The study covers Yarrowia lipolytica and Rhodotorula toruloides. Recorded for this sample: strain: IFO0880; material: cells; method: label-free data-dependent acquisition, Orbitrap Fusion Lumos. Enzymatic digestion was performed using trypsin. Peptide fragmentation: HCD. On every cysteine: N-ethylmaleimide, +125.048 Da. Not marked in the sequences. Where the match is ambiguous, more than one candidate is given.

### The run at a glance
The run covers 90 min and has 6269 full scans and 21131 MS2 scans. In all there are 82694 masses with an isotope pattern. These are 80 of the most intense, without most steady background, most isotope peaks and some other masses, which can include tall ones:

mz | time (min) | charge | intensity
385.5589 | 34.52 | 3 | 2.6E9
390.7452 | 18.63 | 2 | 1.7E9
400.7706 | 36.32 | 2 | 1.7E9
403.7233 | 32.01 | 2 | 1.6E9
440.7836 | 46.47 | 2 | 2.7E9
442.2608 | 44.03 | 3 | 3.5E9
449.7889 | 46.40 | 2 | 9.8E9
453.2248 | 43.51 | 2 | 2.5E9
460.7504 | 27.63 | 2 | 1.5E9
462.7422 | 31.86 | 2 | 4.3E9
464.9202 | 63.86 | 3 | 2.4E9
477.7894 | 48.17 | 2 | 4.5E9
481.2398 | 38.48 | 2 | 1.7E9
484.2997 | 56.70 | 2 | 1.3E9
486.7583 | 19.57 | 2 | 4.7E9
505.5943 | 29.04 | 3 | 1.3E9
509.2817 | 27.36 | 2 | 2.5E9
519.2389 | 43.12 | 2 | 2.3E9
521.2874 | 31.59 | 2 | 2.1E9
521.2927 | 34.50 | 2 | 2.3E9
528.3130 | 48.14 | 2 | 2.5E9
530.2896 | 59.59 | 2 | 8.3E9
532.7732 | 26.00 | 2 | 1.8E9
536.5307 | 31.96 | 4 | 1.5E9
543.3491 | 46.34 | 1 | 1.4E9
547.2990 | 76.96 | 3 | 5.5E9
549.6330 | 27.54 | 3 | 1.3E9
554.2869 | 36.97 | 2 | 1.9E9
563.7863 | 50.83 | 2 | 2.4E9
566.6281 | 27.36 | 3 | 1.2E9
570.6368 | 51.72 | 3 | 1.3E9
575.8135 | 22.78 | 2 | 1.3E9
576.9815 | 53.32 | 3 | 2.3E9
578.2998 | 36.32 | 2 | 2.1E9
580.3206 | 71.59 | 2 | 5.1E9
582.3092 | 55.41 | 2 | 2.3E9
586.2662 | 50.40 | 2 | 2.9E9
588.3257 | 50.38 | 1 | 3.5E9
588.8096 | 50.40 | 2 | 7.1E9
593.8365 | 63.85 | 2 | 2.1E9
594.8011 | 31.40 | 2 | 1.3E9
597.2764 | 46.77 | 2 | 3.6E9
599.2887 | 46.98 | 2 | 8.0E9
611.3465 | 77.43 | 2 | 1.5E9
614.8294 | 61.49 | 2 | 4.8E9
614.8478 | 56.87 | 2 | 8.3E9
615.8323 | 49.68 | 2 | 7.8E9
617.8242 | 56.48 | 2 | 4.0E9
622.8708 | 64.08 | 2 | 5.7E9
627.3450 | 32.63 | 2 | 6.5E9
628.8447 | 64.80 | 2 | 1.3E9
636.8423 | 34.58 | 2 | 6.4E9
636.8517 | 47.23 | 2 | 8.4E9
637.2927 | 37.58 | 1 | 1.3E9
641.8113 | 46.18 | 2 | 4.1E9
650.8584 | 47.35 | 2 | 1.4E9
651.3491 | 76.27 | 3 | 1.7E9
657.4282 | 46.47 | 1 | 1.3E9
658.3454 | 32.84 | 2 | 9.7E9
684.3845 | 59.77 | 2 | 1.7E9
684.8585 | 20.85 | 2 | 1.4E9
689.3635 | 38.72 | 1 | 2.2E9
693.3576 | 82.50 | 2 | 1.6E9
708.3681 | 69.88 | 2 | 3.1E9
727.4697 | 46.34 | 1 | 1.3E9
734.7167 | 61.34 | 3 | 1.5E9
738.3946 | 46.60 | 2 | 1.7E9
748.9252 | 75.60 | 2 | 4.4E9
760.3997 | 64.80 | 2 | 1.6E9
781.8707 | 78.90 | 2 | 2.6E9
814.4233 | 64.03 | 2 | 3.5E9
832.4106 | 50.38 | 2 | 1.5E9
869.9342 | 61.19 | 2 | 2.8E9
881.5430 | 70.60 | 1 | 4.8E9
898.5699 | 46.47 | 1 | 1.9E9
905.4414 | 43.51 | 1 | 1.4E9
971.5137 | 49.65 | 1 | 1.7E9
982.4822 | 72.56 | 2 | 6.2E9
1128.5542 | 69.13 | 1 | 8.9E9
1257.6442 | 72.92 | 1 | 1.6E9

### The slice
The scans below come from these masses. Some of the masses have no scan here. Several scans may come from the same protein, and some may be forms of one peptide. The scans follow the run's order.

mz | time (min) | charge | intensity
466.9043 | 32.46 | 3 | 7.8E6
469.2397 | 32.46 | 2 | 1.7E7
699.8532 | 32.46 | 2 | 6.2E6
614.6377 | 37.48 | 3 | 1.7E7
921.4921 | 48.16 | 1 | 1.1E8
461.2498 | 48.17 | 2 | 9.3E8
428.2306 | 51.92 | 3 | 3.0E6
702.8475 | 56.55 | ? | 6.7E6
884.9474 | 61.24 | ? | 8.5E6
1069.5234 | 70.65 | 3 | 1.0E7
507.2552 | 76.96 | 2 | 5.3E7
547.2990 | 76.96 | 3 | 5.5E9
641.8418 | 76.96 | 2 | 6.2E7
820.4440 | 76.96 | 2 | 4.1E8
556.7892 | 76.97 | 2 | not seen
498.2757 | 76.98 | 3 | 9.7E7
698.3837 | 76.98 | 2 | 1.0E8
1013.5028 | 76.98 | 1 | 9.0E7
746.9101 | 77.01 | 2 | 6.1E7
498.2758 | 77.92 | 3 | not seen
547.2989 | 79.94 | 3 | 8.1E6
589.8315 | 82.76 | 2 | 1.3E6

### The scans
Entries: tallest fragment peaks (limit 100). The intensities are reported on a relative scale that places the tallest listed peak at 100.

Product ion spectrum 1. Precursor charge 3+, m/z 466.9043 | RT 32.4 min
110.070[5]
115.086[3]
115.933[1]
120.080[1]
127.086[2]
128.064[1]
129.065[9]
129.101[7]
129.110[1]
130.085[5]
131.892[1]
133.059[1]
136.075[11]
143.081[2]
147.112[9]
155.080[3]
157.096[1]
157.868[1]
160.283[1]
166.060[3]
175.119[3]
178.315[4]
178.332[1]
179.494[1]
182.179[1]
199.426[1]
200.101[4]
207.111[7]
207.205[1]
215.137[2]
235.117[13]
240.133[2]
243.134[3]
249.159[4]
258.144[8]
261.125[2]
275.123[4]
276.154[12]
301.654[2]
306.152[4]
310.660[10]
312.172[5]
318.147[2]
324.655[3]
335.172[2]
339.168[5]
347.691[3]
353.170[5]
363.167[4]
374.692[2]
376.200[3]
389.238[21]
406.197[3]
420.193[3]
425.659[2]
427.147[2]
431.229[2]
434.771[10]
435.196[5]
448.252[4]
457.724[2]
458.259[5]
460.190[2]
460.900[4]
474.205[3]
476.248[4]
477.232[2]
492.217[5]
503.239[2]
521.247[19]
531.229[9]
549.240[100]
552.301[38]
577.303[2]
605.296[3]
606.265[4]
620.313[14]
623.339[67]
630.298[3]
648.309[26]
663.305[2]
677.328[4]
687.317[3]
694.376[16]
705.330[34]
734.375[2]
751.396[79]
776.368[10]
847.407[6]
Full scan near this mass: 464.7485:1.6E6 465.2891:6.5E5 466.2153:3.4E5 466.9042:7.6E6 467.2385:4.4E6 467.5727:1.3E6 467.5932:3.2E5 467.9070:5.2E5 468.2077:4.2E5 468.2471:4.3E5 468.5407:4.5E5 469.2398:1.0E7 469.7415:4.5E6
ID: PHAEGGVGAAYIEK
How sure: 0.50
Also possible: PHAEGGVGAAYLEK (prob. 0.50)
Leucine and isoleucine cannot be told apart here.
Source protein: Elongation factor 1-gamma 1 (FGENESH: predicted gene_11.40, A0A0K3CL51)
Peak annotations for the leading candidate:
147.112 y1 +K
276.154 y2 +E
389.238 y3 +I
552.301 y4 +Y
623.339 y5 +A
312.172 y5^2
694.376 y6 +A
347.691 y6^2
751.396 y7 +G
376.200 y7^2
235.117 b2 +PH
306.152 b3 +A
435.196 b4 +E
492.217 b5 +G
549.240 b6 +G
275.123 b6^2
648.309 b7 +V
324.655 b7^2
705.330 b8 +G
353.170 b8^2
776.368 b9 +A
847.407 b10 +A
129.101 y1-H2O
130.085 y1-NH3
258.144 y2-H2O
734.375 y7-NH3
474.205 b5-H2O
531.229 b6-H2O
630.298 b7-H2O
687.317 b8-H2O
521.247 a6
620.313 a7
460.900 precursor-H2O^3
115.086 int(AA-CO)
129.065 int(GA)
143.081 int(AA)
157.096 int(GV)
200.101 int(GAA)
215.137 int(IE-CO)
243.134 int(IE)
363.167 int(GAAY)
406.197 int(YIE)
477.232 int(AYIE)
110.070 immonium H
136.075 immonium Y

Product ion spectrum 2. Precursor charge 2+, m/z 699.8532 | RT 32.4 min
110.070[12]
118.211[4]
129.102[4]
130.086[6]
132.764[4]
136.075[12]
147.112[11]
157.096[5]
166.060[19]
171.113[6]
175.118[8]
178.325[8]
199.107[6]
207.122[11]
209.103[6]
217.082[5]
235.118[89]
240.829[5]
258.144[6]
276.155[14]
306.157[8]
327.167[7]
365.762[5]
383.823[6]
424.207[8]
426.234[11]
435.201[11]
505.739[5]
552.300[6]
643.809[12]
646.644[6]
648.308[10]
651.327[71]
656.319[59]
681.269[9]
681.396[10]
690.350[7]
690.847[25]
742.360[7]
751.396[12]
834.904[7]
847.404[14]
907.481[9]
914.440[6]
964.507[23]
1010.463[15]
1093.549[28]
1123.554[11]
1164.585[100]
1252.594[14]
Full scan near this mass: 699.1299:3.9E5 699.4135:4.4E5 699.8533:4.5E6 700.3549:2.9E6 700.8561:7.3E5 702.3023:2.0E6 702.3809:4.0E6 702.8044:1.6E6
ID: PHAEGGVGAAYIEK
How sure: 0.50
Also possible: PHAEGGVGAAYLEK (prob. 0.50)
Leucine and isoleucine cannot be told apart here.
Source protein: Elongation factor 1-gamma 1 (FGENESH: predicted gene_11.40, A0A0K3CL51)
Peak annotations for the leading candidate:
147.112 y1 +K
276.155 y2 +E
552.300 y4 +YI
751.396 y7 +GAA
907.481 y9 +GV
964.507 y10 +G
1093.549 y11 +E
1164.585 y12 +A
651.327 y13^2 +H
235.118 b2 +PH
306.157 b3 +A
435.201 b4 +E
648.308 b7 +GGV
847.404 b10 +GAA
424.207 b10^2
1010.463 b11 +Y
505.739 b11^2
1123.554 b12 +I
1252.594 b13 +E
129.102 y1-H2O
130.086 y1-NH3
258.144 y2-H2O
207.122 a2
690.847 precursor-H2O^2
157.096 int(GV)
209.103 int(HA)
110.070 immonium H
136.075 immonium Y

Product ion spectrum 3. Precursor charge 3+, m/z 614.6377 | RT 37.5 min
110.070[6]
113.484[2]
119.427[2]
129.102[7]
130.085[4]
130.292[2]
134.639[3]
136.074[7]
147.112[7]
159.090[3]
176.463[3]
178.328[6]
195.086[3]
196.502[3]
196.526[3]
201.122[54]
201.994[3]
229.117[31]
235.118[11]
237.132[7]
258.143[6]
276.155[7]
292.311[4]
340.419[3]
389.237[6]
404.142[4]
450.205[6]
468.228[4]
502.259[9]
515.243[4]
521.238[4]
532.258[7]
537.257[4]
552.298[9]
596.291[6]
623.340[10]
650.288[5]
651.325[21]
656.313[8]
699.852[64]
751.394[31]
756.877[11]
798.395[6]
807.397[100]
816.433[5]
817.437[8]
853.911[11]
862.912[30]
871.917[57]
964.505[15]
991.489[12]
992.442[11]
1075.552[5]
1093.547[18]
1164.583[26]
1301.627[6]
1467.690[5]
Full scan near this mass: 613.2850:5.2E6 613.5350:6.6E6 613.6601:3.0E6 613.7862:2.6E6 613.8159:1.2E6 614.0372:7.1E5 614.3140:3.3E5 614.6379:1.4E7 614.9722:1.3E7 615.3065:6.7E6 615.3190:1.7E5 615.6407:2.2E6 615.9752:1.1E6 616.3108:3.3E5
ID: VETNPHAEGGVGAAYIEK
How sure: 0.50
Also possible: VETNPHAEGGVGAAYLEK (prob. 0.50)
Leucine and isoleucine cannot be told apart here.
Source protein: Elongation factor 1-gamma 1 (FGENESH: predicted gene_11.40, A0A0K3CL51)
Peak annotations for the leading candidate:
147.112 y1 +K
276.155 y2 +E
389.237 y3 +I
552.298 y4 +Y
623.340 y5 +A
751.394 y7 +GA
964.505 y10 +GGV
1093.547 y11 +E
1164.583 y12 +A
651.325 y13^2 +H
699.852 y14^2 +P
756.877 y15^2 +N
807.397 y16^2 +T
871.917 y17^2 +E
229.117 b2 +VE
992.442 b10
129.102 y1-H2O
130.085 y1-NH3
258.143 y2-H2O
798.395 y16-H2O^2
862.912 y17-H2O^2
537.257 b11-H2O^2
201.122 a2
235.118 int(PH)
450.205 int(TNPH)
110.070 immonium H
136.074 immonium Y

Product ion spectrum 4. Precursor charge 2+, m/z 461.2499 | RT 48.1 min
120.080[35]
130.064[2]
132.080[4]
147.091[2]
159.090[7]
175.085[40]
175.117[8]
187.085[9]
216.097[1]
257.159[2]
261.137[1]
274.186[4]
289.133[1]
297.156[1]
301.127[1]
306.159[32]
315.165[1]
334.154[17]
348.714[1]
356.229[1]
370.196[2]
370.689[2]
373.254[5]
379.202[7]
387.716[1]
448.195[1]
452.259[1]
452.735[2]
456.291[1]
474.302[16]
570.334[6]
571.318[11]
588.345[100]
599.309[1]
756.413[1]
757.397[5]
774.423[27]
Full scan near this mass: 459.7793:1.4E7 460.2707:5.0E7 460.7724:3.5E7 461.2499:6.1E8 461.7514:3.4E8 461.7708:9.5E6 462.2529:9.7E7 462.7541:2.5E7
ID: FWNTVVR
How sure: 0.99
Also possible: none in contention
Source protein: Elongation factor 1-gamma 1 (FGENESH: predicted gene_11.40, A0A0K3CL51)
Peak annotations:
175.117 y1 +R
274.186 y2 +V
373.254 y3 +V
474.302 y4 +T
588.345 y5 +N
774.423 y6 +W
387.716 y6^2
334.154 b2 +FW
448.195 b3 +N
257.159 y2-NH3
356.229 y3-NH3
456.291 y4-H2O
570.334 y5-H2O
571.318 y5-NH3
756.413 y6-H2O
757.397 y6-NH3
379.202 y6-NH3^2
306.159 a2
452.735 precursor-NH3^2
216.097 int(NT)
297.156 int(NTV-H2O)
301.127 int(WN)
315.165 int(NTV)
120.080 immonium F
159.090 immonium W

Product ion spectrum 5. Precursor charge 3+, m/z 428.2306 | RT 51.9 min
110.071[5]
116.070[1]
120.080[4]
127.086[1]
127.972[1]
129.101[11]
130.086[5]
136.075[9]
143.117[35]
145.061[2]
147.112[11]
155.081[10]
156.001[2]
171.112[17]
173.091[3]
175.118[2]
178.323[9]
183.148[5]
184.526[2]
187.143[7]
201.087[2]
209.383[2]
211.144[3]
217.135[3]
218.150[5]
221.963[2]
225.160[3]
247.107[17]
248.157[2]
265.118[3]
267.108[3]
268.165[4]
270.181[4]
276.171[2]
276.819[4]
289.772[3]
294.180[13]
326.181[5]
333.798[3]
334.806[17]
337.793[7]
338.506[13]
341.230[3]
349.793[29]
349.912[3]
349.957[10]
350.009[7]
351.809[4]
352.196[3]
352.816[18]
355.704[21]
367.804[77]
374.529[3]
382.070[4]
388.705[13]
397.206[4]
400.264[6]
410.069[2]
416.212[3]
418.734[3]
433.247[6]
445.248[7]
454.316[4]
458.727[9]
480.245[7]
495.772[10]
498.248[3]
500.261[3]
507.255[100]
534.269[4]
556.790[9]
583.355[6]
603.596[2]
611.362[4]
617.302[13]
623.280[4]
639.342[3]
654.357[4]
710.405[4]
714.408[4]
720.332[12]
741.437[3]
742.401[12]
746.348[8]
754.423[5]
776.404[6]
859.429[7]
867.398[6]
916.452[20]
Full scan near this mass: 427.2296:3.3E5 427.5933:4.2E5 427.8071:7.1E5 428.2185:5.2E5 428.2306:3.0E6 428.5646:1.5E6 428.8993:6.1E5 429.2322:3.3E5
ID: GLVPGLEHGEFK
How sure: 0.99
Also possible: none in contention
Source protein: Elongation factor 1-gamma 1 (FGENESH: predicted gene_11.40, A0A0K3CL51)
Peak annotations:
147.112 y1 +K
294.180 y2 +F
480.245 y4 +GE
617.302 y5 +H
746.348 y6 +E
859.429 y7 +L
916.452 y8 +G
458.727 y8^2
507.255 y9^2 +P
338.506 y9^3
556.790 y10^2 +V
171.112 b2 +GL
270.181 b3 +V
129.101 y1-H2O
130.086 y1-NH3
276.171 y2-H2O
498.248 y9-H2O^2
143.117 a2
268.165 int(PGL)
397.206 int(PGLE)
534.269 int(PGLEH)
110.071 immonium H
120.080 immonium F

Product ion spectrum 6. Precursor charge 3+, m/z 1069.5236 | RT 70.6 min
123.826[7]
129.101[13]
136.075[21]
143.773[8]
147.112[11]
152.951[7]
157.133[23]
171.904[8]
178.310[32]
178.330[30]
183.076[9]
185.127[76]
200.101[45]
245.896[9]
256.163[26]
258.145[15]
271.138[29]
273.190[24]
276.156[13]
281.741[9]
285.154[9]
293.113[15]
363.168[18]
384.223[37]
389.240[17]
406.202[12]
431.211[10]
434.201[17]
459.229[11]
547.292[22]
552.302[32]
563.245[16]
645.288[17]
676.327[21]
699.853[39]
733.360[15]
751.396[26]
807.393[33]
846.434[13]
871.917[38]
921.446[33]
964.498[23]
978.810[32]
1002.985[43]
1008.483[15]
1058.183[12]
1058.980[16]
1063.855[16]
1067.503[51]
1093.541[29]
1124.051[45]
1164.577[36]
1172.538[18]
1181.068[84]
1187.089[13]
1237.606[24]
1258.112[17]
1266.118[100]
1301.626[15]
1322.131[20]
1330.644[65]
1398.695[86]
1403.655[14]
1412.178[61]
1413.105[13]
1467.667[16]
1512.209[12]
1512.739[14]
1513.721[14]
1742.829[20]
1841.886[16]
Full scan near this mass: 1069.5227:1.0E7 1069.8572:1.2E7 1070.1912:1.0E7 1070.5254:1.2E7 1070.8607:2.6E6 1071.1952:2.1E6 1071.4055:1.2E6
ID: IAAQYEGLNLEYVETNPHAEGGVGAAYIEK
How sure: 0.50
Also possible: IAAQYEGLNLEYVETNPHAEGGVGAAYLEK (prob. 0.50)
Leucine and isoleucine cannot be told apart here.
Source protein: Elongation factor 1-gamma 1 (FGENESH: predicted gene_11.40, A0A0K3CL51)
Peak annotations for the leading candidate:
147.112 y1 +K
276.156 y2 +E
389.240 y3 +I
552.302 y4 +Y
751.396 y7 +GAA
964.498 y10 +GGV
1093.541 y11 +E
1164.577 y12 +A
1301.626 y13 +H
1398.695 y14 +P
699.853 y14^2
1512.739 y15 +N
807.393 y16^2 +T
1742.829 y17 +E
871.917 y17^2
1841.886 y18 +V
921.446 y18^2
1002.985 y19^2 +Y
1067.503 y20^2 +E
1124.051 y21^2 +L
1181.068 y22^2 +N
1237.606 y23^2 +L
1266.118 y24^2 +G
1330.644 y25^2 +E
1412.178 y26^2 +Y
185.127 b2 +IA
256.163 b3 +A
384.223 b4 +Q
547.292 b5 +Y
676.327 b6 +E
733.360 b7 +G
846.434 b8 +L
129.101 y1-H2O
258.145 y2-H2O
1058.980 y20-NH3^2
1172.538 y22-NH3^2
1322.131 y25-NH3^2
1403.655 y26-NH3^2
1467.667 y27-NH3^2
157.133 a2
1063.855 precursor-NH3^3
200.101 int(AQ)
271.138 int(AAQ)
285.154 int(GLN)
293.113 int(YE)
363.168 int(AQY)
434.201 int(AAQY)
136.075 immonium Y

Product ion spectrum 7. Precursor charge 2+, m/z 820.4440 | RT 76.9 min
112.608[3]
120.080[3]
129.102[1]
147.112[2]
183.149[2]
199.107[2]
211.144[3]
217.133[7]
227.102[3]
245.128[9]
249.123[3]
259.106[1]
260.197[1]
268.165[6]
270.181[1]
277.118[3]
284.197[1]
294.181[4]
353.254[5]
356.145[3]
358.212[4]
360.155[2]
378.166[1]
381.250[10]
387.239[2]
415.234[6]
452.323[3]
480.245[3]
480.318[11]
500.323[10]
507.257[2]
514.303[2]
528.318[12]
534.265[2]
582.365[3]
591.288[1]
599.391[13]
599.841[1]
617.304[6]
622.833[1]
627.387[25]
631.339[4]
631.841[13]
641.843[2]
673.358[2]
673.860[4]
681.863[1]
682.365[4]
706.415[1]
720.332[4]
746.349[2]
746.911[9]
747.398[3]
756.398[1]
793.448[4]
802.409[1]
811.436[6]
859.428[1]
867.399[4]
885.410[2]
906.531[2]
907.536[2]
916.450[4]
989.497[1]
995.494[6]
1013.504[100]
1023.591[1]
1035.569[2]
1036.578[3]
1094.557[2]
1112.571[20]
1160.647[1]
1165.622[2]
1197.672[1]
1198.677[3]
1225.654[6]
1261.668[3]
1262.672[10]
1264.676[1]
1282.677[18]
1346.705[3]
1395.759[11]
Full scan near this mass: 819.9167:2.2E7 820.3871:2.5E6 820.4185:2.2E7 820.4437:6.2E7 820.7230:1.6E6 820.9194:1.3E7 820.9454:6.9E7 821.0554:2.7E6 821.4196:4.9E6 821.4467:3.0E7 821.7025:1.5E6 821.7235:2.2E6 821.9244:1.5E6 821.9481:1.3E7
Compared with scan 5, the neutral mass is about 357.20 Da heavier. Shared peaks include scan 5's y1, y2, y4, y5, y6, y7, y8 and y9^2. Moved by the same mass: that scan's b2 to 528.318 (b5 here), b3 to 627.387 (b6 here).
ID: FPLGLVPGLEHGEFK
How sure: 0.99
Also possible: none in contention
Source protein: Elongation factor 1-gamma 1 (FGENESH: predicted gene_11.40, A0A0K3CL51)
Peak annotations:
147.112 y1 +K
294.181 y2 +F
480.245 y4 +GE
617.304 y5 +H
746.349 y6 +E
859.428 y7 +L
916.450 y8 +G
1013.504 y9 +P
507.257 y9^2
1112.571 y10 +V
1225.654 y11 +L
1282.677 y12 +G
641.843 y12^2
1395.759 y13 +L
746.911 y14^2 +P
245.128 b2 +FP
358.212 b3 +L
415.234 b4 +G
528.318 b5 +L
627.387 b6 +V
1023.591 b10
1160.647 b11 +H
1346.705 b13 +GE
673.860 b13^2
747.398 b14^2 +F
129.102 y1-H2O
995.494 y9-H2O
1094.557 y10-H2O
1264.676 y12-H2O
217.133 a2
387.239 a4
500.323 a5
599.391 a6
811.436 precursor-H2O^2
183.149 int(PL-CO)
211.144 int(PL)
249.123 int(EF-CO)
259.106 int(EF-H2O)
268.165 int(PLG)
270.181 int(GLV)
277.118 int(EF)
284.197 int(LGL)
381.250 int(PLGL)
480.318 int(PLGLV)
534.265 int(PGLEH)
591.288 int(PGLEHG)
120.080 immonium F

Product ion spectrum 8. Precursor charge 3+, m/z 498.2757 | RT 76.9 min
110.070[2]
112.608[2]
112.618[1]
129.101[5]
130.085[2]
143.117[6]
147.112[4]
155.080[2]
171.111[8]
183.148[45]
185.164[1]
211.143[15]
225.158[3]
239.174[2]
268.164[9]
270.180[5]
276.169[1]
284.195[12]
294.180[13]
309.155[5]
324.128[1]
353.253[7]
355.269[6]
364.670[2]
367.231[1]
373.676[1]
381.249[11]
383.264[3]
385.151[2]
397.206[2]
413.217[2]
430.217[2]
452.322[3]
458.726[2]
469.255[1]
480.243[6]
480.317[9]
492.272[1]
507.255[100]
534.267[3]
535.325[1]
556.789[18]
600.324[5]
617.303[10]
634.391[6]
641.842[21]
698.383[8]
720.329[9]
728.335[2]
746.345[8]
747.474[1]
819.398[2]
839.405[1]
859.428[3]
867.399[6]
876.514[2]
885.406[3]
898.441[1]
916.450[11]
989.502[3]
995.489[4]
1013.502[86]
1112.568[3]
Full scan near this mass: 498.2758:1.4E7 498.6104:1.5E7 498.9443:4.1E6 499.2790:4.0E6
Compared with scan 7, this peptide measures about 147.07 Da lighter. The two peak together, so the shorter may have broken off the longer in the ion source. Recurring here: scan 7's y5, y6, y7, y8, y9, y9^2, y10 and y12^2. Moved by the same mass: scan 7's b3 to 211.143 (b2 here), b4 to 268.164 (b3 here), b5 to 381.249 (b4 here), b6 to 480.317 (b5 here), b10 to 876.514 (b9 here).
ID: PLGLVPGLEHGEFK
How sure: 0.99
Also possible: none in contention
Source protein: Elongation factor 1-gamma 1 (FGENESH: predicted gene_11.40, A0A0K3CL51)
Peak annotations:
147.112 y1 +K
294.180 y2 +F
480.243 y4 +GE
617.303 y5 +H
309.155 y5^2
746.345 y6 +E
373.676 y6^2
859.428 y7 +L
430.217 y7^2
916.450 y8 +G
458.726 y8^2
1013.502 y9 +P
507.255 y9^2
1112.568 y10 +V
556.789 y10^2
641.842 y12^2 +GL
698.383 y13^2 +L
211.143 b2 +PL
268.164 b3 +G
381.249 b4 +L
480.317 b5 +V
634.391 b7 +PG
747.474 b8 +L
876.514 b9 +E
600.324 b12^2 +HGE
129.101 y1-H2O
130.085 y1-NH3
276.169 y2-H2O
728.335 y6-H2O
364.670 y6-H2O^2
898.441 y8-H2O
995.489 y9-H2O
183.148 a2
353.253 a4
452.322 a5
492.272 precursor-H2O^3
143.117 int(LG-CO)
155.080 int(PG)
171.111 int(LG)
270.180 int(GLV)
284.195 int(LGL)
324.128 int(EHG)
367.231 int(GLVP)
383.264 int(LGLV)
397.206 int(PGLE)
534.267 int(PGLEH)
110.070 immonium H

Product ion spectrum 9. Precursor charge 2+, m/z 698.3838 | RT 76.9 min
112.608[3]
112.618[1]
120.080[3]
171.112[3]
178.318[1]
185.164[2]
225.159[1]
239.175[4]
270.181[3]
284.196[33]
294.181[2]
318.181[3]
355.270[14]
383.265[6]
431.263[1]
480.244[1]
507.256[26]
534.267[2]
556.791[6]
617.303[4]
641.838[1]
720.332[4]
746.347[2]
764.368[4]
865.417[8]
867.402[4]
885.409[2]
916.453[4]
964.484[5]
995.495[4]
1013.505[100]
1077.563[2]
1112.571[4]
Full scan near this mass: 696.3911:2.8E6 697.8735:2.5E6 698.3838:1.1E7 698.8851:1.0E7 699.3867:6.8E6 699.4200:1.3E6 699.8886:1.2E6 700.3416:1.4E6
Compared with scan 8, this peptide measures about 97.05 Da lighter. The two peak together, so the shorter may have broken off the longer in the ion source. Shared peaks include scan 8's y5, y6, y8, y9, y9^2, y10, y10^2 and y12^2. Moved by the same mass: scan 8's b3 to 171.112 (b2 here), b4 to 284.196 (b3 here), b5 to 383.265 (b4 here).
ID: LGLVPGLEHGEFK
How sure: 0.99
Also possible: none in contention
Source protein: Elongation factor 1-gamma 1 (FGENESH: predicted gene_11.40, A0A0K3CL51)
Peak annotations:
294.181 y2 +FK
480.244 y4 +GE
617.303 y5 +H
746.347 y6 +E
916.453 y8 +GL
1013.505 y9 +P
507.256 y9^2
1112.571 y10 +V
556.791 y10^2
641.838 y12^2 +GL
171.112 b2 +LG
284.196 b3 +L
383.265 b4 +V
995.495 y9-H2O
355.270 a4
270.181 int(GLV)
534.267 int(PGLEH)
120.080 immonium F

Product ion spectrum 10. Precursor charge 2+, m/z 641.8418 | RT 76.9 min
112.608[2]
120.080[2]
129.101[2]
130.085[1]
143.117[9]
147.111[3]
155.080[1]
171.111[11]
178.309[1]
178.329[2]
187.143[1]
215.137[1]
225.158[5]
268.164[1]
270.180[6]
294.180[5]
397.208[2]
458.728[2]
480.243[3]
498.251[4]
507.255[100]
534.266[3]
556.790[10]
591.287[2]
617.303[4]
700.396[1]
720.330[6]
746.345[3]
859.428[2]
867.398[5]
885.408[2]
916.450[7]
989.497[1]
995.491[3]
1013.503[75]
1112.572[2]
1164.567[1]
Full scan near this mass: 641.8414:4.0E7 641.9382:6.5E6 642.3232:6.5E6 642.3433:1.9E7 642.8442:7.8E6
The same neutral mass as scan 5, at another charge, but 25 min later. The peaks in common include that scan's y4, y5, y6, y7, y8, y8^2, y9^2 and y10^2.
ID: GLVPGLEHGEFK
How sure: 0.99
Also possible: none in contention
Source protein: Elongation factor 1-gamma 1 (FGENESH: predicted gene_11.40, A0A0K3CL51)
Peak annotations:
147.111 y1 +K
294.180 y2 +F
480.243 y4 +GE
617.303 y5 +H
746.345 y6 +E
859.428 y7 +L
916.450 y8 +G
458.728 y8^2
1013.503 y9 +P
507.255 y9^2
1112.572 y10 +V
556.790 y10^2
171.111 b2 +GL
270.180 b3 +V
989.497 b10
129.101 y1-H2O
130.085 y1-NH3
995.491 y9-H2O
498.251 y9-H2O^2
143.117 a2
155.080 int(PG)
268.164 int(PGL)
397.208 int(PGLE)
534.266 int(PGLEH)
591.287 int(PGLEHG)
120.080 immonium F

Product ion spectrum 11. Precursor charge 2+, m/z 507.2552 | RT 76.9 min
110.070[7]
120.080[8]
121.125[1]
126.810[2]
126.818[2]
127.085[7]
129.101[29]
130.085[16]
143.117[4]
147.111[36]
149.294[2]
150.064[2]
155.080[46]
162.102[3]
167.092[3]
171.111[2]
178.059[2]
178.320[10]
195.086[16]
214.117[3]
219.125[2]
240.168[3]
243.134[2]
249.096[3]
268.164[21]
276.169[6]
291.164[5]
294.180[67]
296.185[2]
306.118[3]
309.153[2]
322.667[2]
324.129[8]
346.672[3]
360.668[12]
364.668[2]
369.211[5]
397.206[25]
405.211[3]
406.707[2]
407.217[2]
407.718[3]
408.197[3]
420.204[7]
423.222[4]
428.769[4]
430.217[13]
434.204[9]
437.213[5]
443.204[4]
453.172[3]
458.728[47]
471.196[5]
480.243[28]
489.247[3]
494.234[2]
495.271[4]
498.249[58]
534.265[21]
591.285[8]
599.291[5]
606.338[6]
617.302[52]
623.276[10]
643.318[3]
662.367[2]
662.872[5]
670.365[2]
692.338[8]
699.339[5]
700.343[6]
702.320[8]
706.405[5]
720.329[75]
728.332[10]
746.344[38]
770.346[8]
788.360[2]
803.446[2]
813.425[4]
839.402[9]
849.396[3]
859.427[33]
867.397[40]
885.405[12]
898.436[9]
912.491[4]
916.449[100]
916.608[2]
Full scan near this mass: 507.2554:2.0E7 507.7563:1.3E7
Compared with scan 10, this peptide measures about 269.17 Da lighter. The two peak together, so the shorter may have broken off the longer in the ion source. Recurring here: scan 10's y1, y2, y4, y5, y6, y7, y8 and y8^2. Shifted by that mass: that scan's b10 to 720.329 (b7 here).
ID: PGLEHGEFK
How sure: 0.99
Also possible: none in contention
Source protein: Elongation factor 1-gamma 1 (FGENESH: predicted gene_11.40, A0A0K3CL51)
Peak annotations:
147.111 y1 +K
294.180 y2 +F
423.222 y3 +E
480.243 y4 +G
617.302 y5 +H
309.153 y5^2
746.344 y6 +E
859.427 y7 +L
430.217 y7^2
916.449 y8 +G
458.728 y8^2
155.080 b2 +PG
268.164 b3 +L
397.206 b4 +E
534.265 b5 +H
591.285 b6 +G
720.329 b7 +E
360.668 b7^2
867.397 b8 +F
434.204 b8^2
129.101 y1-H2O
130.085 y1-NH3
276.169 y2-H2O
405.211 y3-H2O
599.291 y5-H2O
728.332 y6-H2O
364.668 y6-H2O^2
898.436 y8-H2O
702.320 b7-H2O
127.085 a2
240.168 a3
369.211 a4
692.338 a7
839.402 a8
498.249 precursor-H2O^2
143.117 int(GL-CO)
167.092 int(HG-CO)
171.111 int(GL)
195.086 int(HG)
243.134 int(LE)
306.118 int(EHG-H2O)
324.129 int(EHG)
437.213 int(GLEH)
453.172 int(EHGE)
471.196 int(HGEF)
110.070 immonium H
120.080 immonium F

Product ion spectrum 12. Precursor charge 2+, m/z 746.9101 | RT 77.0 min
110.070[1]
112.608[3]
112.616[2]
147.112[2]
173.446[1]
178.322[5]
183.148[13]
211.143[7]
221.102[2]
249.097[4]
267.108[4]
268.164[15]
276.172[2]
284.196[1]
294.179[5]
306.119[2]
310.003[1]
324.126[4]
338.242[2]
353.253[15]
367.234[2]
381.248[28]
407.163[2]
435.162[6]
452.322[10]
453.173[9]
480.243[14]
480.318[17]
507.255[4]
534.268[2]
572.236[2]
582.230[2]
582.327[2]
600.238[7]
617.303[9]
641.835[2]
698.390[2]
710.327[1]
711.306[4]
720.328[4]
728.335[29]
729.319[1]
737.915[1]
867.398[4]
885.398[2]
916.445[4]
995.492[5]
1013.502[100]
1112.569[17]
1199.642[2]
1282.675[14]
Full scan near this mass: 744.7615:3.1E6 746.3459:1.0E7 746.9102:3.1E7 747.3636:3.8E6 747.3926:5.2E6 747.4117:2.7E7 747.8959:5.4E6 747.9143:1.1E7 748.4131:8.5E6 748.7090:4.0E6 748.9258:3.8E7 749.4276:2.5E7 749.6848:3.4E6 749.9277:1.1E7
Same neutral mass as scan 8, at another charge and at about the same time. Shared peaks include scan 8's y4, y5, y8, y9, y9^2, y10, y12^2 and y13^2.
ID: PLGLVPGLEHGEFK
How sure: 0.99
Also possible: none in contention
Source protein: Elongation factor 1-gamma 1 (FGENESH: predicted gene_11.40, A0A0K3CL51)
Peak annotations:
147.112 y1 +K
294.179 y2 +F
480.243 y4 +GE
617.303 y5 +H
916.445 y8 +GLE
1013.502 y9 +P
507.255 y9^2
1112.569 y10 +V
1282.675 y12 +GL
641.835 y12^2
698.390 y13^2 +L
211.143 b2 +PL
268.164 b3 +G
381.248 b4 +L
480.318 b5 +V
1199.642 b12
276.172 y2-H2O
728.335 y6-H2O
729.319 y6-NH3
995.492 y9-H2O
183.148 a2
353.253 a4
452.322 a5
249.097 int(EH-H2O)
267.108 int(EH)
284.196 int(LGL)
306.119 int(EHG-H2O)
324.126 int(EHG)
367.234 int(GLVP)
453.173 int(EHGE)
534.268 int(PGLEH)
110.070 immonium H

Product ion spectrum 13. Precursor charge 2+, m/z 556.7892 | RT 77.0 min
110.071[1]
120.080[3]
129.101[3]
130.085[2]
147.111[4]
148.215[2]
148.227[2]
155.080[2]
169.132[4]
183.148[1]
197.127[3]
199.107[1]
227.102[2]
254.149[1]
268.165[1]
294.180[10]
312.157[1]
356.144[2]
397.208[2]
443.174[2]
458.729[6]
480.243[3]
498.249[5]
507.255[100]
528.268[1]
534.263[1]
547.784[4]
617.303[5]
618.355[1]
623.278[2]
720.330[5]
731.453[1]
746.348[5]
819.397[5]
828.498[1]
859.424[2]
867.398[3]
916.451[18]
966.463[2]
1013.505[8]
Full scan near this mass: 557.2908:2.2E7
Compared with scan 11, this peptide measures about 99.07 Da heavier. The peaks in common include that scan's y1, y2, y4, y5, y6, y7, y8 and y8^2. Shifted by that mass: that scan's b2 to 254.149 (b3 here), b7 to 819.397 (b8 here), b8 to 966.463 (b9 here).
ID: VPGLEHGEFK
How sure: 0.99
Also possible: none in contention
Source protein: Elongation factor 1-gamma 1 (FGENESH: predicted gene_11.40, A0A0K3CL51)
Peak annotations:
147.111 y1 +K
294.180 y2 +F
480.243 y4 +GE
617.303 y5 +H
746.348 y6 +E
859.424 y7 +L
916.451 y8 +G
458.729 y8^2
1013.505 y9 +P
507.255 y9^2
197.127 b2 +VP
254.149 b3 +G
819.397 b8
966.463 b9 +F
129.101 y1-H2O
130.085 y1-NH3
498.249 y9-H2O^2
169.132 a2
547.784 precursor-H2O^2
155.080 int(PG)
268.165 int(PGL)
397.208 int(PGLE)
534.263 int(PGLEH)
110.071 immonium H
120.080 immonium F

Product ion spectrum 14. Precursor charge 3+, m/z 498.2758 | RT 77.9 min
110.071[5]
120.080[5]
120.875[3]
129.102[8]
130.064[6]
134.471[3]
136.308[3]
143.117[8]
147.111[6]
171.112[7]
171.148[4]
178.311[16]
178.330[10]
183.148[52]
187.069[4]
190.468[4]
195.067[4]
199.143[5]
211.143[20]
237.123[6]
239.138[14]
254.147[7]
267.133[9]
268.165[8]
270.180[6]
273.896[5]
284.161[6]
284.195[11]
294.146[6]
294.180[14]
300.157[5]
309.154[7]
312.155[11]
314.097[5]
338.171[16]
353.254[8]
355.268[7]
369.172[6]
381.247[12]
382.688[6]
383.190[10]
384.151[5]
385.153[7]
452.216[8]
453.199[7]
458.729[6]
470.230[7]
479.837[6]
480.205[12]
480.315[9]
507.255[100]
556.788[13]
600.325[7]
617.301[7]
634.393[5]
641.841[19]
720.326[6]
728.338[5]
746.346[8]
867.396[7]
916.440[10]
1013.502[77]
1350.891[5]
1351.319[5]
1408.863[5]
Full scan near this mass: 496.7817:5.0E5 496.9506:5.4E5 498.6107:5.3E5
Same neutral mass as scan 12, at another charge. Shared peaks include scan 12's b5, y1, y2, y5, y8, y9, y9^2 and y12^2.
ID: PLGLVPGLEHGEFK
How sure: 0.99
Also possible: none in contention
Source protein: Elongation factor 1-gamma 1 (FGENESH: predicted gene_11.40, A0A0K3CL51)
Peak annotations:
147.111 y1 +K
294.180 y2 +F
617.301 y5 +HGE
309.154 y5^2
746.346 y6 +E
916.440 y8 +GL
458.729 y8^2
1013.502 y9 +P
507.255 y9^2
556.788 y10^2 +V
641.841 y12^2 +GL
211.143 b2 +PL
268.165 b3 +G
381.247 b4 +L
480.315 b5 +V
634.393 b7 +PG
600.325 b12^2
129.102 y1-H2O
728.338 y6-H2O
183.148 a2
353.254 a4
143.117 int(LG-CO)
171.112 int(LG)
187.069 int(GE)
254.147 int(VPG)
270.180 int(GLV)
284.195 int(LGL)
300.157 int(GLE)
110.071 immonium H
120.080 immonium F

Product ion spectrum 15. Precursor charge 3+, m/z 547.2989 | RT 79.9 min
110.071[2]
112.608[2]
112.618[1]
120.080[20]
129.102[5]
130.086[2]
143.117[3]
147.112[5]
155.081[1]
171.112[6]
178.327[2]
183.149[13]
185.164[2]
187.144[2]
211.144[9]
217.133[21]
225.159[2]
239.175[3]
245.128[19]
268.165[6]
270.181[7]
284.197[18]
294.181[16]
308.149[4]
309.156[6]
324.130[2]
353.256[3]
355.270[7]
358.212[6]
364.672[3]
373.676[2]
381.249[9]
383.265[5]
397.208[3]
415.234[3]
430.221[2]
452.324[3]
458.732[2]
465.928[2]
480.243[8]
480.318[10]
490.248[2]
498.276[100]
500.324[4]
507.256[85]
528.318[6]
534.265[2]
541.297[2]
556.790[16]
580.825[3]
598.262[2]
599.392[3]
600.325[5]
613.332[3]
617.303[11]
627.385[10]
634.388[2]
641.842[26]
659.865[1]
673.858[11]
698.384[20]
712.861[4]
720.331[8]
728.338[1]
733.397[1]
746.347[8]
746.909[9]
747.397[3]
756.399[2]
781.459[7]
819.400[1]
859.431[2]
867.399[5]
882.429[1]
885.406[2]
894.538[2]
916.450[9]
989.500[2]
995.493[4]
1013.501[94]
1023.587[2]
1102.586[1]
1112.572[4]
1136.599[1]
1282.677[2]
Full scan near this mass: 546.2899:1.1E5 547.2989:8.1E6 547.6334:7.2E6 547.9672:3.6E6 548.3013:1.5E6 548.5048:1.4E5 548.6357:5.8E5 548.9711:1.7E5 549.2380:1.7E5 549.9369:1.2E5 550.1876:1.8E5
Same neutral mass as scan 7, at another charge, but 3 min later. Recurring here: scan 7's y7, y8, y9, y9^2, y10, y12, y12^2 and y14^2.
ID: FPLGLVPGLEHGEFK
How sure: 0.99
Also possible: none in contention
Source protein: Elongation factor 1-gamma 1 (FGENESH: predicted gene_11.40, A0A0K3CL51)
Peak annotations:
147.112 y1 +K
294.181 y2 +F
480.243 y4 +GE
617.303 y5 +H
309.156 y5^2
746.347 y6 +E
373.676 y6^2
859.431 y7 +L
430.221 y7^2
916.450 y8 +G
458.732 y8^2
1013.501 y9 +P
507.256 y9^2
1112.572 y10 +V
556.790 y10^2
613.332 y11^2 +L
1282.677 y12 +G
641.842 y12^2
698.384 y13^2 +L
465.928 y13^3
746.909 y14^2 +P
498.276 y14^3
245.128 b2 +FP
358.212 b3 +L
415.234 b4 +G
528.318 b5 +L
627.385 b6 +V
781.459 b8 +PG
894.538 b9 +L
1023.587 b10 +E
580.825 b11^2 +H
673.858 b13^2 +GE
747.397 b14^2 +F
129.102 y1-H2O
130.086 y1-NH3
728.338 y6-H2O
364.672 y6-H2O^2
995.493 y9-H2O
217.133 a2
500.324 a5
599.392 a6
541.297 precursor-H2O^3
143.117 int(LG-CO)
155.081 int(PG)
171.112 int(LG)
183.149 int(PL-CO)
211.144 int(PL)
268.165 int(PLG)
270.181 int(GLV)
284.197 int(LGL)
324.130 int(EHG)
381.249 int(PLGL)
383.265 int(LGLV)
397.208 int(PGLE)
480.318 int(PLGLV)
534.265 int(PGLEH)
110.071 immonium H
120.080 immonium F

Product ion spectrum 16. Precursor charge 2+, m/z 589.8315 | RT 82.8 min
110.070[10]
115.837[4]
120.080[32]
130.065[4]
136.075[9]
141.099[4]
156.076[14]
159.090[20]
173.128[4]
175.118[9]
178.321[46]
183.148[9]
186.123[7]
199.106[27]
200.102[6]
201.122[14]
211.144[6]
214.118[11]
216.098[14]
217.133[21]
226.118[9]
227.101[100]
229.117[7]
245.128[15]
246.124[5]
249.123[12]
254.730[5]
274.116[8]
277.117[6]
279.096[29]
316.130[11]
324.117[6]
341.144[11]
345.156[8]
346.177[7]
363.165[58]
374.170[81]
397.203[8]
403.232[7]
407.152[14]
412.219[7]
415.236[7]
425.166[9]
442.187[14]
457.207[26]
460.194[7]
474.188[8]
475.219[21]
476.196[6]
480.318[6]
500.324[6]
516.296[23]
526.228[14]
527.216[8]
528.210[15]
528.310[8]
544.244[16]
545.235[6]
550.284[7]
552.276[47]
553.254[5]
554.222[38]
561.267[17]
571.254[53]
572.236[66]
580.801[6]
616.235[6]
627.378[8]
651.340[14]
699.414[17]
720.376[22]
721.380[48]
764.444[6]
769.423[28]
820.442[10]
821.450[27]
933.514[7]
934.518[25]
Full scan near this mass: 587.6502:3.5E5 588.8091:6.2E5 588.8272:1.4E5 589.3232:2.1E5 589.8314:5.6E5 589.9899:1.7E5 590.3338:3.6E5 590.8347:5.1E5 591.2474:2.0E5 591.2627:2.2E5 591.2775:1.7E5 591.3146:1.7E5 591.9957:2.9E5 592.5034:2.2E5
Relative to scan 7, this peptide measures about 461.22 Da lighter. Recurring here: that scan's b2, b4, b5 and b6. Shifted by that mass: that scan's y5 to 156.076 (y1 here), y9 to 552.276 (y5 here), y10 to 651.340 (y6 here), y11 to 764.444 (y7 here), y12 to 821.450 (y8 here).
ID: FPLGLVPGLEH
How sure: 0.99
Also possible: none in contention
Source protein: Elongation factor 1-gamma 1 (FGENESH: predicted gene_11.40, A0A0K3CL51)
Peak annotations:
156.076 y1 +H
552.276 y5
651.340 y6 +V
764.444 y7 +L
821.450 y8 +G
934.518 y9 +L
516.296 y10^2 +P
245.128 b2 +FP
415.236 b4 +LG
528.310 b5 +L
627.378 b6 +V
217.133 a2
500.324 a5
110.070 immonium H
120.080 immonium F

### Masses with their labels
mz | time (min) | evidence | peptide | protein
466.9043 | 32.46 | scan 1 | PHAEGGVGAAYIEK (I or L uncertain) | Elongation factor 1-gamma 1 (A0A0K3CL51)
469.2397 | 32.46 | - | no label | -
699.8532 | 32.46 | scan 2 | PHAEGGVGAAYIEK (I or L uncertain) | Elongation factor 1-gamma 1 (A0A0K3CL51)
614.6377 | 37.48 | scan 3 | VETNPHAEGGVGAAYIEK (I or L uncertain) | Elongation factor 1-gamma 1 (A0A0K3CL51)
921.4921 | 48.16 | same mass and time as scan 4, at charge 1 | FWNTVVR | Elongation factor 1-gamma 1 (A0A0K3CL51)
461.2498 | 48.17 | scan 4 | FWNTVVR | Elongation factor 1-gamma 1 (A0A0K3CL51)
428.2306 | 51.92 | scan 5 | GLVPGLEHGEFK | Elongation factor 1-gamma 1 (A0A0K3CL51)
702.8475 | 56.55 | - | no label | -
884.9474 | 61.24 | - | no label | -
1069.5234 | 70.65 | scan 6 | IAAQYEGLNLEYVETNPHAEGGVGAAYIEK (I or L uncertain) | Elongation factor 1-gamma 1 (A0A0K3CL51)
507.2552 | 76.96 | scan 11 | PGLEHGEFK | Elongation factor 1-gamma 1 (A0A0K3CL51)
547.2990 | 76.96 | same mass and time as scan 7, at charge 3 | FPLGLVPGLEHGEFK | Elongation factor 1-gamma 1 (A0A0K3CL51)
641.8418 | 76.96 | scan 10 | GLVPGLEHGEFK | Elongation factor 1-gamma 1 (A0A0K3CL51)
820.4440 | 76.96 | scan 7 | FPLGLVPGLEHGEFK | Elongation factor 1-gamma 1 (A0A0K3CL51)
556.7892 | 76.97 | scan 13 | VPGLEHGEFK | Elongation factor 1-gamma 1 (A0A0K3CL51)
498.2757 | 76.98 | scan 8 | PLGLVPGLEHGEFK | Elongation factor 1-gamma 1 (A0A0K3CL51)
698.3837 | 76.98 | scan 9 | LGLVPGLEHGEFK | Elongation factor 1-gamma 1 (A0A0K3CL51)
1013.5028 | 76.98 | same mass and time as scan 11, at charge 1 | PGLEHGEFK | Elongation factor 1-gamma 1 (A0A0K3CL51)
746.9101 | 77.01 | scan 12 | PLGLVPGLEHGEFK | Elongation factor 1-gamma 1 (A0A0K3CL51)
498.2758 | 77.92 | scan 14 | PLGLVPGLEHGEFK | Elongation factor 1-gamma 1 (A0A0K3CL51)
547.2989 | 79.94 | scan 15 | FPLGLVPGLEHGEFK | Elongation factor 1-gamma 1 (A0A0K3CL51)
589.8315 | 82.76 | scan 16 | FPLGLVPGLEH | Elongation factor 1-gamma 1 (A0A0K3CL51)

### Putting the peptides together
- Scans 1, 2, 3, 4, 5, 6, 7, 8, 9, 10, 11, 12, 13, 14, 15 and 16: 11 peptides of Elongation factor 1-gamma 1 (FGENESH: predicted gene_11.40, A0A0K3CL51). These scans cover residues 18-62 and 188-194 of its 408 residues.